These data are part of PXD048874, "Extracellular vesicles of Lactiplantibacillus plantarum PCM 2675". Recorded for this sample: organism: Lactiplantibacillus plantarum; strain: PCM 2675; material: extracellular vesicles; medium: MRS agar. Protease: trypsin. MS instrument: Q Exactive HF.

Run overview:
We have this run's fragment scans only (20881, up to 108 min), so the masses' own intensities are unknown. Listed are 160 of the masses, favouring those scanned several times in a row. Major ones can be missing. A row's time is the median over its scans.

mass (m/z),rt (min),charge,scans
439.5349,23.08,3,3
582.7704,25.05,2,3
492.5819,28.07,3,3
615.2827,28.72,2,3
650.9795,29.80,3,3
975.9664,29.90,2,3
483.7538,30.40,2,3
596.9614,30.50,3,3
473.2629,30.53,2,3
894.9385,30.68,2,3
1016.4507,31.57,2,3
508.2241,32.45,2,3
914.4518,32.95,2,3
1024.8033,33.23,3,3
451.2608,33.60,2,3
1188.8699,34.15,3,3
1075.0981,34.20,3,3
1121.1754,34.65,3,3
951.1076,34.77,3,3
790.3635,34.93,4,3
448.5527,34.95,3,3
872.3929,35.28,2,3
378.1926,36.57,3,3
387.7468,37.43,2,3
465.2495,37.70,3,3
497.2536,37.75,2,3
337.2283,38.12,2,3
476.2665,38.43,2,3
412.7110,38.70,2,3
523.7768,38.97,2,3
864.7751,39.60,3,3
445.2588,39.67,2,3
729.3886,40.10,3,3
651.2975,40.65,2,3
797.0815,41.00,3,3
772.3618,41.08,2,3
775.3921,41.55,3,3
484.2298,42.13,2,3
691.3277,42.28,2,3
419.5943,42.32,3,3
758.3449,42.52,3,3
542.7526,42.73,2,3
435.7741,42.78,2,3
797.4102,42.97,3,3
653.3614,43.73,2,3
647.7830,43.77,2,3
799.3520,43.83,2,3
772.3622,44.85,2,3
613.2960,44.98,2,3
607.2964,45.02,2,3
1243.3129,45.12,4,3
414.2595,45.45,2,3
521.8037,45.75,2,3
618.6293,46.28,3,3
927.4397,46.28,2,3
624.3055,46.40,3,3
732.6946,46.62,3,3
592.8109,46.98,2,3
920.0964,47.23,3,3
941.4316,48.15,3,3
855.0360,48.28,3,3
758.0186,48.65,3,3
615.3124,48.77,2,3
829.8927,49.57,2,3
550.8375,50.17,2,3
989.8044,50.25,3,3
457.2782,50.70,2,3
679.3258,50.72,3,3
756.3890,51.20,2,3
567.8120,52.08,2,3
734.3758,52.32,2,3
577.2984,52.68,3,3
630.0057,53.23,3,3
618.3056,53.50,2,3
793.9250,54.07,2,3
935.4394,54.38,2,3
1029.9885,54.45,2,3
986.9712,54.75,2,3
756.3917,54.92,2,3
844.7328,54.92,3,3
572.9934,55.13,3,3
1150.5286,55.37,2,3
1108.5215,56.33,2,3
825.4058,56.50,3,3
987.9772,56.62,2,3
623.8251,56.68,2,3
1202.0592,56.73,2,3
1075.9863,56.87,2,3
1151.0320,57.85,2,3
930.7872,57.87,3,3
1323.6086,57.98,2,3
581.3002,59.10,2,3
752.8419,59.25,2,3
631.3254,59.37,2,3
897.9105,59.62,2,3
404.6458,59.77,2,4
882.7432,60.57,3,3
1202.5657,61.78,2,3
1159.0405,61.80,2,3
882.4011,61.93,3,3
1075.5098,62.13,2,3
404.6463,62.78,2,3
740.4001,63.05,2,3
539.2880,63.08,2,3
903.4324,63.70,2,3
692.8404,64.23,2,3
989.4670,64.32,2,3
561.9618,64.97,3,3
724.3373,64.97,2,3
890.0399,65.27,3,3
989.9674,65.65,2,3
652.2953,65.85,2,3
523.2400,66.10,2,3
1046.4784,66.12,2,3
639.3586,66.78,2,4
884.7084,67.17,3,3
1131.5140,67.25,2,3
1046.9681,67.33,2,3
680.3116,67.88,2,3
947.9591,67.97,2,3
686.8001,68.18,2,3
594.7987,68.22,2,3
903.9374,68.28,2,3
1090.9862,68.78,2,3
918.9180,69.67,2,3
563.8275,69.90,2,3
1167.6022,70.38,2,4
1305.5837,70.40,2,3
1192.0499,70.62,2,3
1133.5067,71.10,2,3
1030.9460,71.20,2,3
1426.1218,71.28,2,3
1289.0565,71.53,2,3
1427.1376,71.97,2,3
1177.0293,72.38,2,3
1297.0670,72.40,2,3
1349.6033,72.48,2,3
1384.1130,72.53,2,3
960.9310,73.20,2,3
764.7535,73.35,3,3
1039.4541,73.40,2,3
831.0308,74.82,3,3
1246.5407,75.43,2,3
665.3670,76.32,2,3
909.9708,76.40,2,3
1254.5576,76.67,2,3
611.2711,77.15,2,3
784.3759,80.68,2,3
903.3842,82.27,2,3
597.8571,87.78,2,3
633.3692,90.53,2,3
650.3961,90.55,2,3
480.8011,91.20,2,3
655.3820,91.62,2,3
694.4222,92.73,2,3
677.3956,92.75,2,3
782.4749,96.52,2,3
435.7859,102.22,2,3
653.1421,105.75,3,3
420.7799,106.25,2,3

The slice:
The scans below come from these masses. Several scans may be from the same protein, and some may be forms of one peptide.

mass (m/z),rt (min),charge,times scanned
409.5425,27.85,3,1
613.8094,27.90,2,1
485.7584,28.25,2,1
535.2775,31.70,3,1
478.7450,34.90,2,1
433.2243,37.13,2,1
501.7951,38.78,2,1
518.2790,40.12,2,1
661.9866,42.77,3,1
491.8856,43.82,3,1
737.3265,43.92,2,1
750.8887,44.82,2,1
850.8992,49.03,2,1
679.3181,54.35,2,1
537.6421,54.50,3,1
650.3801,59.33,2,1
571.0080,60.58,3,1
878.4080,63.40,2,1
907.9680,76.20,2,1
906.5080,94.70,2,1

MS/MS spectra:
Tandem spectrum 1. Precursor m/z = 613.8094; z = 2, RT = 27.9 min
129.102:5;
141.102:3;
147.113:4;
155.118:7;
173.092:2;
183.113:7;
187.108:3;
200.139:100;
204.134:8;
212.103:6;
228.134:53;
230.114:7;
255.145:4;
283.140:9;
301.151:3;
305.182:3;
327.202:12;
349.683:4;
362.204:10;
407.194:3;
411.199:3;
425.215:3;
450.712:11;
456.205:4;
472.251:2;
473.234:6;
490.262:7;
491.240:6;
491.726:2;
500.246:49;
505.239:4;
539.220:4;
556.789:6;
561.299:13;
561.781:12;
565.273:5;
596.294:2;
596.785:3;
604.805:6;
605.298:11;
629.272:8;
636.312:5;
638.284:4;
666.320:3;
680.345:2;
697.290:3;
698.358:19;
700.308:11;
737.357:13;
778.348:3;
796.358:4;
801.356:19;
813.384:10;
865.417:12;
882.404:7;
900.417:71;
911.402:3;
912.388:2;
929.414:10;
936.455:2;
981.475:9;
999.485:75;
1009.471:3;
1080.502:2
Assignments: y1 +K (147.113); y2 +G (204.134); y3 +T (305.182); y4 +G (362.204); y5 +Q (490.262); y6 +A (561.299); y7 +H (698.358); y7++ (349.683); y8 +D (813.384); y8++ (407.194); y9 +S (900.417); y9++ (450.712); y10 +V (999.485); y10++ (500.246); y11++ +I (556.789); b2 +NI (228.134); b3 +V (327.202); b6 +SDH (666.320); b7 +A (737.357); b8 +Q (865.417); b11 +GTG (1080.502); y1-H2O (129.102); y2-NH3 (187.108); y5-H2O (472.251); y5-NH3 (473.234); y7-H2O (680.345); y8-NH3 (796.358); y9-H2O (882.404); y10-H2O (981.475); y10-H2O++ (491.240); a2 (200.139); prec-H2O++ (604.805); prec-NH3++ (605.298)
Peptide call: NIVSDHAQGTGK, probability 99%
Source protein: Cell envelope-associated transcriptionalattenuator LytR-CpsA-Psr subfamily F2 (JH395_11075, A0A0G9FA95, Lactiplantibacillus plantarum)

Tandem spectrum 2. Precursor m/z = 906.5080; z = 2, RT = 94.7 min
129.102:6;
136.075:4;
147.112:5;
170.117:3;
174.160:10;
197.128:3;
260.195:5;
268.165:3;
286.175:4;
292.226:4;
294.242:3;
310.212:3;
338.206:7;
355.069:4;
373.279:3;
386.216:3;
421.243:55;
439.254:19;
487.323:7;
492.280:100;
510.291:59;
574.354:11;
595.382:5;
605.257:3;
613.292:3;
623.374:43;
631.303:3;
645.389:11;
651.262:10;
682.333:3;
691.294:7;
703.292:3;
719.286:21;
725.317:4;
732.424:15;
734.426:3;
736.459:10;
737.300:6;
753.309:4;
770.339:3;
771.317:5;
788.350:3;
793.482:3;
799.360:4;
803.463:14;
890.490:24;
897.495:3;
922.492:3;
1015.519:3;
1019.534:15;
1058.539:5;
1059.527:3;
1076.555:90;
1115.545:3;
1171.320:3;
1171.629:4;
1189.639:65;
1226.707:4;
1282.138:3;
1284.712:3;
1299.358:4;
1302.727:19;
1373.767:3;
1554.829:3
Assignments: y1 +K (147.112); y2 +L (260.195); y3 +L (373.279); y4 +N (487.323); y5 +S (574.354); y6 +A (645.389); y7 +S (732.424); y8 +A (803.463); y9 +S (890.490); y10 +E (1019.534); y11 +G (1076.555); y12 +I (1189.639); y13 +I (1302.727); y14 +A (1373.767); b3 +(pyro)-QLI (338.206); b4 +T (439.254); b5 +A (510.291); b6 +I (623.374); b7 +I (736.459); b8 +G (793.482); y1-H2O (129.102); y11-H2O (1058.539); y11-NH3 (1059.527); y12-H2O (1171.629); y13-H2O (1284.712); b4-H2O (421.243); b5-H2O (492.280); a2 (197.128); a3 (310.212); a6 (595.382); prec-H2O++ (897.495); internal ITA-H2O (268.165); internal ITA (286.175)
Peptide call: (pyro)-QLITAIIGESASASNLLK, probability 99%
Source protein: Cell envelope-associated transcriptionalattenuator LytR-CpsA-Psr subfamily F2 (JH395_11075, A0A0G9FA95, Lactiplantibacillus plantarum)

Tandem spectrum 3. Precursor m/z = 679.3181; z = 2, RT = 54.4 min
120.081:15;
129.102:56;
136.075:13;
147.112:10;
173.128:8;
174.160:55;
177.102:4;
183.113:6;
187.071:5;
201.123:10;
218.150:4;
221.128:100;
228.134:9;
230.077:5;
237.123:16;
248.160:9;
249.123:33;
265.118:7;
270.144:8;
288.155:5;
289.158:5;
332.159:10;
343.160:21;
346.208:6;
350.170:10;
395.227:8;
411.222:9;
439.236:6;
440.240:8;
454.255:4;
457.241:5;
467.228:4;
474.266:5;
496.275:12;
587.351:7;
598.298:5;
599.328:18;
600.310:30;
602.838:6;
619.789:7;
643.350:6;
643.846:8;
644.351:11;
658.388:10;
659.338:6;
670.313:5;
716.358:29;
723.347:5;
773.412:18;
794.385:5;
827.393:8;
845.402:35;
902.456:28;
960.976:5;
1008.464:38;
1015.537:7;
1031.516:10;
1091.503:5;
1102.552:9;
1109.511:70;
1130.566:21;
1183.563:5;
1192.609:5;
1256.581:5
Assignments: y1 +K (147.112); y2 +T (248.160); y3 +F (395.227); y4 +T (496.275); y5 +Y (659.338); y6 +G (716.358); y7 +E (845.402); y8 +Y (1008.464); y9 +T (1109.511); y10 +F (1256.581); b2 +TF (249.123); b3 +T (350.170); y1-H2O (129.102); y7-H2O (827.393); y9-H2O (1091.503); y10-H2O++ (619.789); b3-H2O (332.159); a2 (221.128); prec-H2O++ (670.313); internal EG (187.071); internal TY-CO (237.123); internal TY (265.118); imm(F) (120.081); imm(Y) (136.075)
Peptide call: TFTYEGYTFTK, probability 99%
Source protein: Cell envelope-associated transcriptionalattenuator LytR-CpsA-Psr subfamily F2 (JH395_11075, A0A0G9FA95, Lactiplantibacillus plantarum)
Probably co-isolated: LNDLEDALQQAK, charge 2, m/z 679.35; its peaks: y2 (218.150); b2 (228.134); b3 (343.160); y3 (346.208); y4 (474.266); y5 (587.351); y6 (658.388); y7 (773.412); y8 (902.456); y9 (1015.537); y10 (1130.566)

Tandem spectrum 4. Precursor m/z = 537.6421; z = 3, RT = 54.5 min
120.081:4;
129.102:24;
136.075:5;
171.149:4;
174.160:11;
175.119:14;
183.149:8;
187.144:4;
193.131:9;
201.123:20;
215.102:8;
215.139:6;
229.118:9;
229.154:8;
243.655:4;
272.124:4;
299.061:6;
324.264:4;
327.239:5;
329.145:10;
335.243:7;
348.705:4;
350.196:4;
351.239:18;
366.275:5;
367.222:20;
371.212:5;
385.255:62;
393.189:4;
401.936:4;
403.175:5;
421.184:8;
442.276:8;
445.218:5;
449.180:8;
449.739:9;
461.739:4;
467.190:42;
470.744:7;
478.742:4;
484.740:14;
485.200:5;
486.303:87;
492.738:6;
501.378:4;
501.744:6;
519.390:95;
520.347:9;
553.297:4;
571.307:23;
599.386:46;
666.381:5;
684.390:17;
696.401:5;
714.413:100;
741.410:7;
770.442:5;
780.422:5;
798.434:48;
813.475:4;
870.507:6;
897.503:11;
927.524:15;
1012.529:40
Assignments: y1 +R (175.119); y3 +PI (385.255); y3++ (193.131); y4 +T (486.303); y4++ (243.655); y5 +I (599.386); y6 +D (714.413); y7 +V (813.475); y8 +G (870.507); y9 +G (927.524); b3 +KVV (327.239); b5 +DE (571.307); b6 +I (684.390); b7 +G (741.410); b7++ (371.212); b8 +G (798.434); b9 +V (897.503); b10 +D (1012.529); y6-H2O (696.401); y6-H2O++ (348.705); b5-H2O (553.297); b6-H2O (666.381); b8-H2O (780.422); a8 (770.442); internal IT-CO (187.144); internal DI-CO (201.123); internal VD (215.102); internal IT (215.139); internal DI (229.118); internal GVD (272.124); internal GGVD (329.145)
Peptide call: KVVDEIGGVDITPIR, probability 99%
Source protein: Cell envelope-associated transcriptionalattenuator LytR-CpsA-Psr subfamily F2 (JH395_11075, A0A0G9FA95, Lactiplantibacillus plantarum)

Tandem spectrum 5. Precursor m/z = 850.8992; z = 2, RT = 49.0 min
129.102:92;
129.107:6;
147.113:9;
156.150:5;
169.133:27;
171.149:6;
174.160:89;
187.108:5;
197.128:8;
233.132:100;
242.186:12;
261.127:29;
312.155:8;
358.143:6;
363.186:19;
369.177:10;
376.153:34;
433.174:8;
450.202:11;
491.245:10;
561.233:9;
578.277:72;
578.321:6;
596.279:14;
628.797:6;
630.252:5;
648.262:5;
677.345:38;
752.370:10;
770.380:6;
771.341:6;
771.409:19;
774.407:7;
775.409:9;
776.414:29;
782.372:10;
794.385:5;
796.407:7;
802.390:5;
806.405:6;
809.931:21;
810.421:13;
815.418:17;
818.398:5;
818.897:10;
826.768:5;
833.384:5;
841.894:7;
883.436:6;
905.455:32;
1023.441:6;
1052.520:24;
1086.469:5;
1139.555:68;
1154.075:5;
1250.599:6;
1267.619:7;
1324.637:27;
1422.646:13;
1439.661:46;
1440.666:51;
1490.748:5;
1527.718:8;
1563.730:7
Assignments: y1 +K (147.113); y3 +SE (363.186); y4 +Q (491.245); y5 +S (578.277); y6 +V (677.345); y7 +V (776.414); y8 +E (905.455); y9 +F (1052.520); y10 +S (1139.555); y11 +Q (1267.619); y12 +G (1324.637); y13 +D (1439.661); b2 +M(ox)I (261.127); b3 +D (376.153); b4 +G (433.174); b5 +Q (561.233); b6 +S (648.262); b9 +FEV (1023.441); y1-H2O (129.102); y13-NH3 (1422.646); b2-CH4SO (197.128); b3-CH4SO (312.155); b3-H2O (358.143); b4-CH4SO (369.177); b6-H2O (630.252); a2 (233.132); prec-CH4SO++ (818.398); internal VS (187.108); prec-CH4SO++ M+1 (818.897); y13 M+1 (1440.666)
Peptide call: M(ox)IDGQSFEVVSQSEK selected as M+1, probability 99%
Source protein: Cell envelope-associated transcriptionalattenuator LytR-CpsA-Psr subfamily F2 (JH395_11075, A0A0G9FA95, Lactiplantibacillus plantarum)

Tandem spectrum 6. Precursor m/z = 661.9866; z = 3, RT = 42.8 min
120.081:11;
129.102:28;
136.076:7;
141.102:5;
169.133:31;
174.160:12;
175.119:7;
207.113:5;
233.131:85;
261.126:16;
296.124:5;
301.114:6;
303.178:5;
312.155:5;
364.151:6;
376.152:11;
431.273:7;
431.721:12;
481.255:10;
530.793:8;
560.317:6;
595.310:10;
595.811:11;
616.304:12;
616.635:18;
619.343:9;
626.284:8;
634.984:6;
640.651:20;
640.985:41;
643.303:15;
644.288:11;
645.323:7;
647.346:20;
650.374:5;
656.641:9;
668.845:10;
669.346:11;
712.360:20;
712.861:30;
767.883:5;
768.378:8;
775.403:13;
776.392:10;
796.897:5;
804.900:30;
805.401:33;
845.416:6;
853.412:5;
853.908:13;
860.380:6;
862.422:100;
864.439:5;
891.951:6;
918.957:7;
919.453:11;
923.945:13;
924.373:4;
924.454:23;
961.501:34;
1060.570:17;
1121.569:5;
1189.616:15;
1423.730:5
Assignments: y1 +R (175.119); y2 +Q (303.178); y3 +K (431.273); y4 +E (560.317); y5 +S (647.346); y6 +Q (775.403); y7++ +S (431.721); y8 +V (961.501); y8++ (481.255); y9 +V (1060.570); y9++ (530.793); y10 +E (1189.616); y10++ (595.310); y11++ +F (668.845); y12 +S (1423.730); y12++ (712.360); y13++ +Q (776.392); y14++ +G (804.900); y16++ +ID (918.957); b2 +M(ox)I (261.126); b3 +D (376.152); b8 (924.373); y7-NH3 (845.416); y13-NH3++ (767.883); y15-H2O++ (853.412); y15-NH3++ (853.908); b3-CH4SO (312.155); b8-CH4SO (860.380); a2 (233.131); prec-CH4SO+++ (640.651); internal DGQ (301.114); internal SFE (364.151); imm(F) (120.081); y10++ M+1 (595.811); prec-CH4SO+++ M+1 (640.985); y11++ M+1 (669.346); y12++ M+1 (712.861); y13-NH3++ M+1 (768.378); y14++ M+1 (805.401); y16++ M+1 (919.453)
Peptide call: M(ox)IDGQSFEVVSQSEKQR, probability 99%
Source protein: Cell envelope-associated transcriptionalattenuator LytR-CpsA-Psr subfamily F2 (JH395_11075, A0A0G9FA95, Lactiplantibacillus plantarum)

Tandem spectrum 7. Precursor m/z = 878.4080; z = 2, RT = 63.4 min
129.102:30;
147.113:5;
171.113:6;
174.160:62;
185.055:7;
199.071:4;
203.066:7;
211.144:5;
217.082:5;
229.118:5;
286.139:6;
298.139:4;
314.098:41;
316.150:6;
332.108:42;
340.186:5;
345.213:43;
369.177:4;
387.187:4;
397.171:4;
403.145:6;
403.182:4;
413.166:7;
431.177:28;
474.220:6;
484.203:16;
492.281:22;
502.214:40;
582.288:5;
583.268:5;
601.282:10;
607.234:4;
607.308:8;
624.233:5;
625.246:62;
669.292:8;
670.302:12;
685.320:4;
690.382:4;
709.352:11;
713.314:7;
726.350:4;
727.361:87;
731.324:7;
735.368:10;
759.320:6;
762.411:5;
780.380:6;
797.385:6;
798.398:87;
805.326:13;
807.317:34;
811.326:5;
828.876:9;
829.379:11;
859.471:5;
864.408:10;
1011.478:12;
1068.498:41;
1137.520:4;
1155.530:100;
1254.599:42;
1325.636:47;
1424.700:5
Assignments: y1 +K (147.113); y3 +PT (345.213); y4 +F (492.281); y5 +D (607.308); y6 +Q (735.368); y7 +E (864.408); y8 +F (1011.478); y9 +G (1068.498); y10 +S (1155.530); y11 +V (1254.599); y12 +A (1325.636); y13 +V (1424.700); b2 +DS (203.066); b3 +E (332.108); b4 +V (431.177); b5 +A (502.214); b6 +V (601.282); y1-H2O (129.102); y10-H2O (1137.520); b2-H2O (185.055); b3-H2O (314.098); b4-H2O (413.166); b5-H2O (484.203); b6-H2O (583.268); b7-H2O (670.302); a4 (403.182); a5 (474.220); internal VA (171.113); internal SE-H2O (199.071); internal SE (217.082); internal EV (229.118); internal SEV-H2O (298.139); internal SEV (316.150); internal SEVA (387.187)
Peptide call: DSEVAVSGFEQDFPTK, probability 99%
Source protein: Cell envelope-associated transcriptionalattenuator LytR-CpsA-Psr subfamily F2 (JH395_11075, A0A0G9FA95, Lactiplantibacillus plantarum)

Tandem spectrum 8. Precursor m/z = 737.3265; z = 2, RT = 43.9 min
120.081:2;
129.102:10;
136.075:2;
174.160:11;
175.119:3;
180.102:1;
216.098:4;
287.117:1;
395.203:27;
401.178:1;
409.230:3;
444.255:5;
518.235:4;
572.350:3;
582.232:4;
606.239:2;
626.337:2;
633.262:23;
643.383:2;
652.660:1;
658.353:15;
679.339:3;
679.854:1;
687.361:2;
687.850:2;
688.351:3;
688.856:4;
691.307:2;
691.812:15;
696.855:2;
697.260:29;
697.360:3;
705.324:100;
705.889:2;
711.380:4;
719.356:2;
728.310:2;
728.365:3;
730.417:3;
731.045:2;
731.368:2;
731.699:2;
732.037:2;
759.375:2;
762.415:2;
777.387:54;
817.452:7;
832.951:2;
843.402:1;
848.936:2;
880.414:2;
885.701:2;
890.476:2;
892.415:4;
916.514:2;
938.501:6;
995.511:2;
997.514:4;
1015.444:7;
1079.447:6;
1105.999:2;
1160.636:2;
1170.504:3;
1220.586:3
Assignments: y1 +R (175.119); y3 +YG (395.203); y7 (777.387); y8 +D (892.415); y10 +YD (1170.504); b4 (582.232); b5 +D (697.260); b9 (1079.447); y7-H2O (759.375); b2-NH3 (287.117); b4-CH4SO (518.235); b5-CH4SO (633.262); b7-CH4SO (843.402); b9-CH4SO (1015.444); prec-CH4SO++ (705.324); imm(Y) (136.075)
Peptide call: M(ox)RYDDPLGDYGR, probability 90%
Source protein: Cell envelope-associated transcriptionalattenuator LytR-CpsA-Psr subfamily F2 (JH395_11075, A0A0G9FA95, Lactiplantibacillus plantarum)

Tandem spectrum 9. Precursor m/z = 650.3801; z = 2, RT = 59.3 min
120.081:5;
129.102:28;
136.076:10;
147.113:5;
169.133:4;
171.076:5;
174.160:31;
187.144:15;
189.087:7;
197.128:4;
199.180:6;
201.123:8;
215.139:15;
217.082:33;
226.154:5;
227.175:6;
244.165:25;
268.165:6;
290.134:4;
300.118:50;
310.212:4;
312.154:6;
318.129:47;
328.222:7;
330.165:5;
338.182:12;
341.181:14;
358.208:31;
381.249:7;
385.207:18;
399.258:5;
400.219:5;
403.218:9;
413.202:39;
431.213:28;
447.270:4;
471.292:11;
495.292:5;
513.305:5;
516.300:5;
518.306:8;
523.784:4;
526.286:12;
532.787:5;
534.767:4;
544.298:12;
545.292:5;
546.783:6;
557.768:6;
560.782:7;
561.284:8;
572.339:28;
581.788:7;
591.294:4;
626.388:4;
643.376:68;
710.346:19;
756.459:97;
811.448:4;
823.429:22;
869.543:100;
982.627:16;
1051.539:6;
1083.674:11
Assignments: y1 +K (147.113); y2 +P (244.165); y3 +N (358.208); y4 +I (471.292); y5 +T (572.339); y6 +A (643.376); y7 +L (756.459); y8 +I (869.543); y9 +I (982.627); y10 +T (1083.674); b2 +TD (217.082); b3 +T (318.129); b4 +I (431.213); b5 +I (544.298); y1-H2O (129.102); y2-H2O (226.154); y3-NH3 (341.181); b3-H2O (300.118); b4-H2O (413.202); b5-H2O (526.286); b8-H2O (811.448); a2 (189.087); a3 (290.134); a4 (403.218); a5 (516.300); internal TI-CO (187.144); internal TI-H2O (197.128); internal II-CO (199.180); internal TI (215.139); internal II (227.175); internal TII-H2O (310.212); internal DTI-H2O (312.154); internal TII (328.222); internal DTI (330.165); internal ILAT (399.258); internal ATIN (400.219)
Peptide call: TDTIILATINPK, probability 99%
Source protein: Cell envelope-associated transcriptionalattenuator LytR-CpsA-Psr subfamily F2 (JH395_11075, A0A0G9FA95, Lactiplantibacillus plantarum)

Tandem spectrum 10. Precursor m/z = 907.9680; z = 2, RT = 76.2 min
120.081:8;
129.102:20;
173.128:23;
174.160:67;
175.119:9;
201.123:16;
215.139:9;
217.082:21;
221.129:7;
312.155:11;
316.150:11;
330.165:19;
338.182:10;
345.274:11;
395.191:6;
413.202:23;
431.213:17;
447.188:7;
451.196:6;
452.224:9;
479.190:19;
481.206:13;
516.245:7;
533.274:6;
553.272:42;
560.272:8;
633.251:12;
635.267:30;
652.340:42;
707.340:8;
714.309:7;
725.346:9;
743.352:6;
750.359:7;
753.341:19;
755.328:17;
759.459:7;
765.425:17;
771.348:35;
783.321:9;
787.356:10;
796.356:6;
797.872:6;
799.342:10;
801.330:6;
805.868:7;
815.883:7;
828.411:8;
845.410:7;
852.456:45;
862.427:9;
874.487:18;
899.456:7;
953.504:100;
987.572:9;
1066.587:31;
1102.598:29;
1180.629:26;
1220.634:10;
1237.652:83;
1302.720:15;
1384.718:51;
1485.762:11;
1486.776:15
Assignments: y1 +R (175.119); y2 +Y (338.182); y3 +N (452.224); y4 +T (553.272); y5 +V (652.340); y6 +I (765.425); y7 +S (852.456); y8 +T (953.504); y9 +L (1066.587); y10 +N (1180.629); y11 +G (1237.652); y12 +F (1384.718); y13 +T (1485.762); b2 +TD (217.082); b3 +L (330.165); b4 +T (431.213); b8 (862.427); y11-NH3 (1220.634); b3-H2O (312.155); b4-H2O (413.202); b5-H2O (560.272); b8-NH3 (845.410); prec-NH3++ (899.456); internal SI-CO (173.128); internal SI (201.123); internal LT (215.139); imm(F) (120.081); y13 M+1 (1486.776)
Peptide call: TDLTFGNLTSIVTNYR, probability 99%
Source protein: Cell envelope-associated transcriptionalattenuator LytR-CpsA-Psr subfamily F2 (JH395_11075, A0A0G9FA95, Lactiplantibacillus plantarum)

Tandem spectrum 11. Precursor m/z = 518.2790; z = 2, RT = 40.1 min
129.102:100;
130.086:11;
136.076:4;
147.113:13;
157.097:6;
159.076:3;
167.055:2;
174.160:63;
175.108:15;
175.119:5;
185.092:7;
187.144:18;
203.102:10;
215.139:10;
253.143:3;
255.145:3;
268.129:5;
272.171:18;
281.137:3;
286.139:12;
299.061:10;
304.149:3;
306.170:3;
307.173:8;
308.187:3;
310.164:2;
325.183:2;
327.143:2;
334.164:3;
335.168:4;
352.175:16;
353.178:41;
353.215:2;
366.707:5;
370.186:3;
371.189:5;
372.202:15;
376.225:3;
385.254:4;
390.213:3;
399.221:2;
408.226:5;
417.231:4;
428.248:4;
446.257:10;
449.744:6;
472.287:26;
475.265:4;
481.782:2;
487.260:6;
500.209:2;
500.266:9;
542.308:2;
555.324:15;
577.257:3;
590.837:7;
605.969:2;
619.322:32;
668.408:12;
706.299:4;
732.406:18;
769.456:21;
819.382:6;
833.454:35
Assignments: y1 +R (175.119); y2 +P (272.171); y3 +L (385.254); y4 +S (472.287); y5 +M(ox) (619.322); y5++ (310.164); y6 +L (732.406); y6++ (366.707); y7 +T (833.454); b2 +TT (203.102); b3 +T (304.149); b4 +L (417.231); y2-NH3 (255.145); y5-CH4SO (555.324); y6-CH4SO (668.408); y7-CH4SO (769.456); y7-H2O++ (408.226); b2-H2O (185.092); b3-H2O (286.139); b4-H2O (399.221); a2 (175.108)
Peptide call: TTTLM(ox)SLPR, probability 99%
Source protein: Cell envelope-associated transcriptionalattenuator LytR-CpsA-Psr subfamily F2 (JH395_11075, A0A0G9FA95, Lactiplantibacillus plantarum)

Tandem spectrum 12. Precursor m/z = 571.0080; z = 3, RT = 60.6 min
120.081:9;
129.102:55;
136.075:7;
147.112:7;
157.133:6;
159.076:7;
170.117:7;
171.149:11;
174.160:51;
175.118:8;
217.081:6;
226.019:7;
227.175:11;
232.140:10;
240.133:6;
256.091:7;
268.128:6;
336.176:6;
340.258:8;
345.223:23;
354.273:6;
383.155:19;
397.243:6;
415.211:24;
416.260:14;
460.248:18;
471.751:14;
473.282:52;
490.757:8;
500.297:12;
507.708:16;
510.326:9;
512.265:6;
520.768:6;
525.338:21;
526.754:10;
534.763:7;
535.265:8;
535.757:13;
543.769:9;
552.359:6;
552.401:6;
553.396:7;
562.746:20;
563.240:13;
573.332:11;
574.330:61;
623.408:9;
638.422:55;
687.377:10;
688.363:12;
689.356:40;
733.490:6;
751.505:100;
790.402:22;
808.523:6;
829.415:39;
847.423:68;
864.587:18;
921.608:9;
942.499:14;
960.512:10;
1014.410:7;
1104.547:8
Assignments: y1 +R (175.118); y2 +G (232.140); y3 +L (345.223); y4 +A (416.260); y5 +G (473.282); y6 +T (574.330); y7 +D (689.356); y8 +T (790.402); y9 +G (847.423); y10 +L (960.512); b5 (525.338); b6 +L (638.422); b7 +L (751.505); b8 +L (864.587); b9 +G (921.608); y7-H2O++ (336.176); y9-H2O (829.415); y9-H2O++ (415.211); y10-H2O (942.499); y10-H2O++ (471.751); b7-H2O (733.490); internal GT (159.076); internal TD (217.081); internal IL (227.175); internal ILL (340.258); internal PVSI (397.243); internal PVSIL (510.326); internal PVSILL (623.408)
Peptide call: KPVSILLLGTDTGALGR, probability 99%
Source protein: Cell envelope-associated transcriptionalattenuator LytR-CpsA-Psr subfamily F2 (JH395_11075, A0A0G9FA95, Lactiplantibacillus plantarum)

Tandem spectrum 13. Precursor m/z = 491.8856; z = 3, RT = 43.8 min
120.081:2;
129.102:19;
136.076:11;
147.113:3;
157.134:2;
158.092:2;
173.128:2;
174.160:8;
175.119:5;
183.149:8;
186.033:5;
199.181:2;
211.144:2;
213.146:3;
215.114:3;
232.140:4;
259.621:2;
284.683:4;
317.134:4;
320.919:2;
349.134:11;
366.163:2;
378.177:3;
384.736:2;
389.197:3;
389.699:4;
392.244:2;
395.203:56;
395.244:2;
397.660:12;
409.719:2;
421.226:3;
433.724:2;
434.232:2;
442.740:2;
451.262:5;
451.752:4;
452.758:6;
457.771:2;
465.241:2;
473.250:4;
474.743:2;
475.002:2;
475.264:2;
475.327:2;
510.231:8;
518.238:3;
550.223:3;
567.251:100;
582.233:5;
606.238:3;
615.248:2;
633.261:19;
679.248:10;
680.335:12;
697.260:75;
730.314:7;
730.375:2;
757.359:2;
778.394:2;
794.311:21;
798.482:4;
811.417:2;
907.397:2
The same neutral mass as scan 8, at another charge and at about the same time. Shared peaks include scan 8's b4, b5, y1 and y3.
Assignments: y1 +R (175.119); y2 +G (232.140); y3 +Y (395.203); y4 +D (510.231); y5 +G (567.251); y6 +L (680.335); y7++ +P (389.197); b4 (582.233); b5 +D (697.260); b5++ (349.134); b6 +P (794.311); b6++ (397.660); b7 +L (907.397); y1-NH3 (158.092); y2-NH3 (215.114); y3-NH3 (378.177); y5-NH3 (550.223); b4-CH4SO (518.238); b5-CH4SO (633.261); b5-H2O (679.248); b6-CH4SO (730.314); internal PL-CO (183.149); internal PL (211.144); imm(Y) (136.076)
Peptide call: M(ox)RYDDPLGDYGR, probability 99%
Source protein: Cell envelope-associated transcriptionalattenuator LytR-CpsA-Psr subfamily F2 (JH395_11075, A0A0G9FA95, Lactiplantibacillus plantarum)

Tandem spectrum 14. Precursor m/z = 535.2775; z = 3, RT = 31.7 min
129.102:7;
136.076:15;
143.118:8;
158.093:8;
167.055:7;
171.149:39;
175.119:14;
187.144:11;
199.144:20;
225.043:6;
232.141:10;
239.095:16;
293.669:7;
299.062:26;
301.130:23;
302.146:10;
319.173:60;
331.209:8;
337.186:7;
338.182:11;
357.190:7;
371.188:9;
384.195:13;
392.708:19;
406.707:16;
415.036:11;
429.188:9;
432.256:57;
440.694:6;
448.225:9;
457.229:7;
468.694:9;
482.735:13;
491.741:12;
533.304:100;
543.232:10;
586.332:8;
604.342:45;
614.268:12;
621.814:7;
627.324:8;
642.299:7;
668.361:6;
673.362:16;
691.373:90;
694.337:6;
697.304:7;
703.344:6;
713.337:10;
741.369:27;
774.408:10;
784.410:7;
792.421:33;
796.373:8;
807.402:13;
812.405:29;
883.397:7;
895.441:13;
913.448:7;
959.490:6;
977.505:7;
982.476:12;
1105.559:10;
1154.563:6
Assignments: y1 +R (175.119); y2 +G (232.141); y3 +S (319.173); y4 +I (432.256); y5 +T (533.304); y6 +A (604.342); y7 +S (691.373); y8 +T (792.421); y10 +NA (977.505); y11 +Q (1105.559); y12++ +H (621.814); y13++ +Y (703.344); b2 +VV (199.144); b5 +YHQ (627.324); b6 +N (741.369); b6++ (371.188); b7 +A (812.405); b7++ (406.707); b8 +T (913.448); b8++ (457.229); y1-NH3 (158.093); y3-NH3 (302.146); y6-H2O (586.332); y6-H2O++ (293.669); y7-H2O (673.362); y7-H2O++ (337.186); y8-H2O (774.408); y10-H2O (959.490); y13-H2O++ (694.337); b8-H2O (895.441); b8-H2O++ (448.225); b9-H2O (982.476); b9-H2O++ (491.741); b11-H2O (1154.563); a2 (171.149); a7 (784.410); internal YH (301.130); internal YHQ (429.188); internal YHQN (543.232); imm(Y) (136.076)
Peptide call: VVYHQNATSATISGR, probability 99%
Source protein: Extracellular protein membrane-anchored (JH395_09695, A0A0G9GUN2, Lactiplantibacillus plantarum)

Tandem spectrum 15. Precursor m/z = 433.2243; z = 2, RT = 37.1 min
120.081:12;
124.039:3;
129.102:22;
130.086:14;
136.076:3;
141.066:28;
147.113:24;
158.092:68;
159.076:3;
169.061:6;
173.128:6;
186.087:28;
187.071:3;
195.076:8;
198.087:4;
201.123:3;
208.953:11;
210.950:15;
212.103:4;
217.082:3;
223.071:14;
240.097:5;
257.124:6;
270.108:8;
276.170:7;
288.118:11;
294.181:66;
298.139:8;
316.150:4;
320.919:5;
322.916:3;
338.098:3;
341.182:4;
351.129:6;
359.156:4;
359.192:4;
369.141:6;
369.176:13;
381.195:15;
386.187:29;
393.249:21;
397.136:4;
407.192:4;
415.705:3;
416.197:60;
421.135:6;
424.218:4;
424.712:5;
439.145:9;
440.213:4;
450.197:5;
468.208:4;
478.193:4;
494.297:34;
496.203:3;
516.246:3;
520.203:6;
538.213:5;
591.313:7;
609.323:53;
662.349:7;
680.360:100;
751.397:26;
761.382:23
Assignments: y1 +K (147.113); y2 +F (294.181); y3 +V (393.249); y4 +T (494.297); y5 +D (609.323); y6 +A (680.360); y7 +A (751.397); b2 +NA (186.087); b3 +A (257.124); y1-H2O (129.102); y1-NH3 (130.086); y2-H2O (276.170); y5-H2O (591.313); y6-H2O (662.349); b2-NH3 (169.061); b3-NH3 (240.097); a2 (158.092); prec-H2O++ (424.218); prec-NH3++ (424.712); internal AD-CO (159.076); internal TV-CO (173.128); internal AD (187.071); internal TV (201.123); internal DT (217.082); internal ADT-H2O (270.108); internal ADT (288.118); internal DTV-H2O (298.139); internal DTV (316.150); internal AADT (359.156); imm(F) (120.081)
Peptide call: NAADTVFK, probability 99%
Source protein: Cell envelope-associated transcriptionalattenuator LytR-CpsA-Psr subfamily F2 (JH395_11075, A0A0G9FA95, Lactiplantibacillus plantarum)

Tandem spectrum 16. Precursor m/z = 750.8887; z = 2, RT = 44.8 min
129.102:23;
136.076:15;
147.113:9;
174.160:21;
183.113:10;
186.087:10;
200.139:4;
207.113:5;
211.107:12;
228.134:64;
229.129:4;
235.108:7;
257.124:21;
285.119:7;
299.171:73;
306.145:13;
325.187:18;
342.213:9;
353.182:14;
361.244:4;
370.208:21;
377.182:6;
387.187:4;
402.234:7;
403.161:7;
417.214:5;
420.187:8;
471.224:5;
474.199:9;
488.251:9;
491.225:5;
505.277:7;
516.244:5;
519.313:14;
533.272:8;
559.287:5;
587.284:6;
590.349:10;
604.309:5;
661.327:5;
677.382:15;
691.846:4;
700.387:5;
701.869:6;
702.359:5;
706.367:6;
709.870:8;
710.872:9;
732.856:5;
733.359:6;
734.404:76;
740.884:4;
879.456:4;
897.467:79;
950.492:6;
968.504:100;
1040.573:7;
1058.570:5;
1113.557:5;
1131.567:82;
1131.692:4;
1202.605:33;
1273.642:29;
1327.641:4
Assignments: y1 +K (147.113); y3 +TI (361.244); y5 +GT (519.313); y6 +A (590.349); y7 +S (677.382); y8 +G (734.404); y9 +Y (897.467); y10 +A (968.504); y11 +Y (1131.567); y12 +A (1202.605); y13 +A (1273.642); b2 +LN (228.134); b3 +A (299.171); b4 +A (370.208); b5 +Y (533.272); b6 +A (604.309); y1-H2O (129.102); y9-H2O (879.456); y10-H2O (950.492); y11-H2O (1113.557); b2-NH3 (211.107); b4-NH3 (353.182); b5-NH3 (516.244); b6-NH3 (587.284); a2 (200.139); a4 (342.213); a5 (505.277); internal NA (186.087); internal AY-CO (207.113); internal AY (235.108); internal NAA (257.124); internal AAY (306.145); internal AAYA (377.182); internal NAAY (420.187); imm(Y) (136.076)
Peptide call: LNAAYAYGSAGTTIK, probability 98%
Source protein: Cell envelope-associated transcriptionalattenuator LytR-CpsA-Psr subfamily F2 (JH395_11075, A0A0G9FA95, Lactiplantibacillus plantarum)

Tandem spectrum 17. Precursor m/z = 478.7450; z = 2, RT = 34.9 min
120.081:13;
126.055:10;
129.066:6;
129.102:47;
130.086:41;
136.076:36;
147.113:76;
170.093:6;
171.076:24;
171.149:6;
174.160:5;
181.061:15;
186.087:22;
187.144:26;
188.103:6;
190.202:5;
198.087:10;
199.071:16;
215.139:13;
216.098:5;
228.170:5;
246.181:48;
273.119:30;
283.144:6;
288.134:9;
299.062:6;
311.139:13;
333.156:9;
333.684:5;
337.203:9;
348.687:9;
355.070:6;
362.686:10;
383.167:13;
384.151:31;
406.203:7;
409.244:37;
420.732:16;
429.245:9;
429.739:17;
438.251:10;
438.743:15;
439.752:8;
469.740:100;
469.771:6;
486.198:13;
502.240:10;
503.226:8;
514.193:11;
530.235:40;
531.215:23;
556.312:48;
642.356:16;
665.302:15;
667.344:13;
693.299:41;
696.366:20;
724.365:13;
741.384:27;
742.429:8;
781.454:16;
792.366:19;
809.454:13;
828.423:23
Assignments: y1 +K (147.113); y2 +V (246.181); y3 +Y (409.244); y4 +F (556.312); y7 +SGQ (828.423); b2 +QS (216.098); b3 +G (273.119); y1-H2O (129.102); y1-NH3 (130.086); y2-H2O (228.170); y5-NH3 (667.344); y6-NH3 (724.365); y6-NH3++ (362.686); y7-NH3++ (406.203); b2-H2O (198.087); b2-NH3 (199.071); b4-H2O (383.167); b4-NH3 (384.151); b5-H2O (530.235); b5-NH3 (531.215); b6-H2O (693.299); b7-H2O (792.366); a2 (188.103); prec-H2O++ (469.740); internal GQ (186.087); internal FY-CO (283.144); internal FY (311.139); internal GQF (333.156); imm(F) (120.081); imm(Y) (136.076)
Peptide call: QSGQFYVK, probability 99%
Source protein: Extracellular protein membrane-anchored (JH395_09695, A0A0G9GUN2, Lactiplantibacillus plantarum)

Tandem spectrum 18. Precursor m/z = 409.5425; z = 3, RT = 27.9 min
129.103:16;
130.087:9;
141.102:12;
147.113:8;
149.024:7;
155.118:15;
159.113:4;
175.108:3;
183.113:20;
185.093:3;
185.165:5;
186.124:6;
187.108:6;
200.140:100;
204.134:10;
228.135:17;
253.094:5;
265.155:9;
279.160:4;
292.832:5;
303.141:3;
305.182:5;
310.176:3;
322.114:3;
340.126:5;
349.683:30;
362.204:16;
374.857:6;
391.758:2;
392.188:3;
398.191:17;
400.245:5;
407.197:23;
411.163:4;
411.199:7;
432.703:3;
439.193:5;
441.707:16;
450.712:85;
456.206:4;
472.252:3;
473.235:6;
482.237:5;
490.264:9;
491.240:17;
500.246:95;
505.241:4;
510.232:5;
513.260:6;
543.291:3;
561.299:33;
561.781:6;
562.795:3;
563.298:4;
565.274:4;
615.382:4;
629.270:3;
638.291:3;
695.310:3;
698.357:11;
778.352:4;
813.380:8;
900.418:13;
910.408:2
Same neutral mass as scan 1, in a different charge state and at about the same time. Shared peaks include that scan's y6, y7, y7++, y8, y8++, y9, y9++ and y10++.
Assignments: y1 +K (147.113); y2 +G (204.134); y3 +T (305.182); y4 +G (362.204); y5 +Q (490.264); y6 +A (561.299); y7 +H (698.357); y7++ (349.683); y8 +D (813.380); y8++ (407.197); y9 +S (900.418); y9++ (450.712); y10++ +V (500.246); b2 +NI (228.135); y1-H2O (129.103); y1-NH3 (130.087); y2-H2O (186.124); y2-NH3 (187.108); y5-H2O (472.252); y5-NH3 (473.235); y6-H2O (543.291); y8-H2O++ (398.191); y9-H2O++ (441.707); y10-H2O++ (491.240); b3-NH3 (310.176); a2 (200.140); internal DH (253.094); internal SDH-H2O (322.114); internal SDH (340.126); internal SDHA (411.163); internal VSDH (439.193)
Peptide call: NIVSDHAQGTGK, probability 99%
Source protein: Cell envelope-associated transcriptionalattenuator LytR-CpsA-Psr subfamily F2 (JH395_11075, A0A0G9FA95, Lactiplantibacillus plantarum)

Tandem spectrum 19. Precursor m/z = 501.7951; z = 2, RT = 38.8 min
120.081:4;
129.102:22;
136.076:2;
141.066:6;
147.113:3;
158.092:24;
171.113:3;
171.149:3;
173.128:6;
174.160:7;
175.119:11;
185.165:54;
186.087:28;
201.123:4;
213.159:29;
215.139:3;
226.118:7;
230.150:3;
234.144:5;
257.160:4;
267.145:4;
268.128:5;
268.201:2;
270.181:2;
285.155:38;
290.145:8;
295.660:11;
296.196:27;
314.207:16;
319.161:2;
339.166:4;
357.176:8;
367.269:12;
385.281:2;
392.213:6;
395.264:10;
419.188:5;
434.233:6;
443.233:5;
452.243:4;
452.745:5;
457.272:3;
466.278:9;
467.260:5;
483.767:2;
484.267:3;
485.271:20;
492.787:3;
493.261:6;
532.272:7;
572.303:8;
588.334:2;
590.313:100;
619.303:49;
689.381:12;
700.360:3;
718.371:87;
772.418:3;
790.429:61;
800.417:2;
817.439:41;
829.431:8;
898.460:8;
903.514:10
Assignments: y2 +KS (234.144); y4 +GT (392.213); y5 +T (493.261); y6 +P (590.313); y6++ (295.660); y7 +V (689.381); y8 +T (790.429); y9 +L (903.514); b2 +VL (213.159); b3 +T (314.207); y6-H2O (572.303); y8-H2O (772.418); b3-H2O (296.196); b4-H2O (395.264); a2 (185.165); prec-H2O++ (492.787); internal TV-CO (173.128); internal TV (201.123); internal LT (215.139); internal TK (230.150); internal PTGT (357.176); internal PTGTK (485.271)
Peptide call: VLTVPTGTKS, probability 99%
Source protein: Extracellular protein membrane-anchored (JH395_09695, A0A0G9GUN2, Lactiplantibacillus plantarum)

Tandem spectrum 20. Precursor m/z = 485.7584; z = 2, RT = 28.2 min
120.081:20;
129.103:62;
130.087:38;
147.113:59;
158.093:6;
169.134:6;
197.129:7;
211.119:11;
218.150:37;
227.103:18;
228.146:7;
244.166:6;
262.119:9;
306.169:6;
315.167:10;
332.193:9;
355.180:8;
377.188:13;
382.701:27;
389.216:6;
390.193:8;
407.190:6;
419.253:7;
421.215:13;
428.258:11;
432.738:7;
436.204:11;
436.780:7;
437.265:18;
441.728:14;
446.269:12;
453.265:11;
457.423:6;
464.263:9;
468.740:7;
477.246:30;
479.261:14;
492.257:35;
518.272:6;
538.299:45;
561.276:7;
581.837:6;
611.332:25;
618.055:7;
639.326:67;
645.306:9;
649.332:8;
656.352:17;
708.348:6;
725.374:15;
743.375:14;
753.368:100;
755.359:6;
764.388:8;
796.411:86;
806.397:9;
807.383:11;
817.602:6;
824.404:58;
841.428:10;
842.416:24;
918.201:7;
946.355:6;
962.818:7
Assignments: y1 +K (147.113); y2 +A (218.150); y3 +N (332.193); y4 +F (479.261); y6 +TY (743.375); b2 +AR (228.146); b4 +TY (492.257); b5 +F (639.326); b6 +N (753.368); b6++ (377.188); b7 +A (824.404); y1-H2O (129.103); y1-NH3 (130.087); y3-NH3 (315.167); y7-NH3++ (441.728); b2-NH3 (211.119); b7-H2O (806.397); b7-NH3 (807.383); a4 (464.263); a5 (611.332); a6 (725.374); a7 (796.411); prec-NH3++ (477.246); internal FN (262.119); imm(F) (120.081)
Peptide call: ARTYFNAK, probability 98%
Source protein: Cell envelope-associated transcriptionalattenuator LytR-CpsA-Psr subfamily F2 (JH395_11075, A0A0G9FA95, Lactiplantibacillus plantarum)

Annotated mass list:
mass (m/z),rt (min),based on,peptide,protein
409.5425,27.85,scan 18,NIVSDHAQGTGK,Cell envelope-associated transcriptionalattenuator LytR-CpsA-Psr subfamily F2 (A0A0G9FA95)
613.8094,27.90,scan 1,NIVSDHAQGTGK,Cell envelope-associated transcriptionalattenuator LytR-CpsA-Psr subfamily F2 (A0A0G9FA95)
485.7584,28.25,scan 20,ARTYFNAK,Cell envelope-associated transcriptionalattenuator LytR-CpsA-Psr subfamily F2 (A0A0G9FA95)
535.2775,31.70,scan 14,VVYHQNATSATISGR,Extracellular protein membrane-anchored (A0A0G9GUN2)
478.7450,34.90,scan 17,QSGQFYVK,Extracellular protein membrane-anchored (A0A0G9GUN2)
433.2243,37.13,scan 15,NAADTVFK,Cell envelope-associated transcriptionalattenuator LytR-CpsA-Psr subfamily F2 (A0A0G9FA95)
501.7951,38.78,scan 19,VLTVPTGTKS,Extracellular protein membrane-anchored (A0A0G9GUN2)
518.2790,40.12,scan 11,TTTLM(ox)SLPR,Cell envelope-associated transcriptionalattenuator LytR-CpsA-Psr subfamily F2 (A0A0G9FA95)
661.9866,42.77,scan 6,M(ox)IDGQSFEVVSQSEKQR,Cell envelope-associated transcriptionalattenuator LytR-CpsA-Psr subfamily F2 (A0A0G9FA95)
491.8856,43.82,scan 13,M(ox)RYDDPLGDYGR,Cell envelope-associated transcriptionalattenuator LytR-CpsA-Psr subfamily F2 (A0A0G9FA95)
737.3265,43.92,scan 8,M(ox)RYDDPLGDYGR,Cell envelope-associated transcriptionalattenuator LytR-CpsA-Psr subfamily F2 (A0A0G9FA95)
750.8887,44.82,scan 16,LNAAYAYGSAGTTIK,Cell envelope-associated transcriptionalattenuator LytR-CpsA-Psr subfamily F2 (A0A0G9FA95)
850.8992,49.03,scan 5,M(ox)IDGQSFEVVSQSEK selected as M+1,Cell envelope-associated transcriptionalattenuator LytR-CpsA-Psr subfamily F2 (A0A0G9FA95)
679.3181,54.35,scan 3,TFTYEGYTFTK,Cell envelope-associated transcriptionalattenuator LytR-CpsA-Psr subfamily F2 (A0A0G9FA95)
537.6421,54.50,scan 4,KVVDEIGGVDITPIR,Cell envelope-associated transcriptionalattenuator LytR-CpsA-Psr subfamily F2 (A0A0G9FA95)
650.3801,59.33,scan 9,TDTIILATINPK,Cell envelope-associated transcriptionalattenuator LytR-CpsA-Psr subfamily F2 (A0A0G9FA95)
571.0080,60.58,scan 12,KPVSILLLGTDTGALGR,Cell envelope-associated transcriptionalattenuator LytR-CpsA-Psr subfamily F2 (A0A0G9FA95)
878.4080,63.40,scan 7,DSEVAVSGFEQDFPTK,Cell envelope-associated transcriptionalattenuator LytR-CpsA-Psr subfamily F2 (A0A0G9FA95)
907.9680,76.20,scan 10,TDLTFGNLTSIVTNYR,Cell envelope-associated transcriptionalattenuator LytR-CpsA-Psr subfamily F2 (A0A0G9FA95)
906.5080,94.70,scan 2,(pyro)-QLITAIIGESASASNLLK,Cell envelope-associated transcriptionalattenuator LytR-CpsA-Psr subfamily F2 (A0A0G9FA95)

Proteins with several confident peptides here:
- Scans 1, 2, 3, 4, 5, 6, 7, 8, 9, 10, 11, 12, 13, 15, 16, 18 and 20: 15 peptides of Cell envelope-associated transcriptionalattenuator LytR-CpsA-Psr subfamily F2 (JH395_11075, A0A0G9FA95, Lactiplantibacillus plantarum). These scans cover residues 53-68, 86-102, 108-119, 122-161, 184-209, 226-237, 243-260, 273-288 and 293-321 of its 345 residues.
- Scans 14, 17 and 19: 3 peptides of Extracellular protein membrane-anchored (JH395_09695, A0A0G9GUN2, Lactiplantibacillus plantarum). These scans cover residues 41-55, 78-85 and 103-112 of its 112 residues.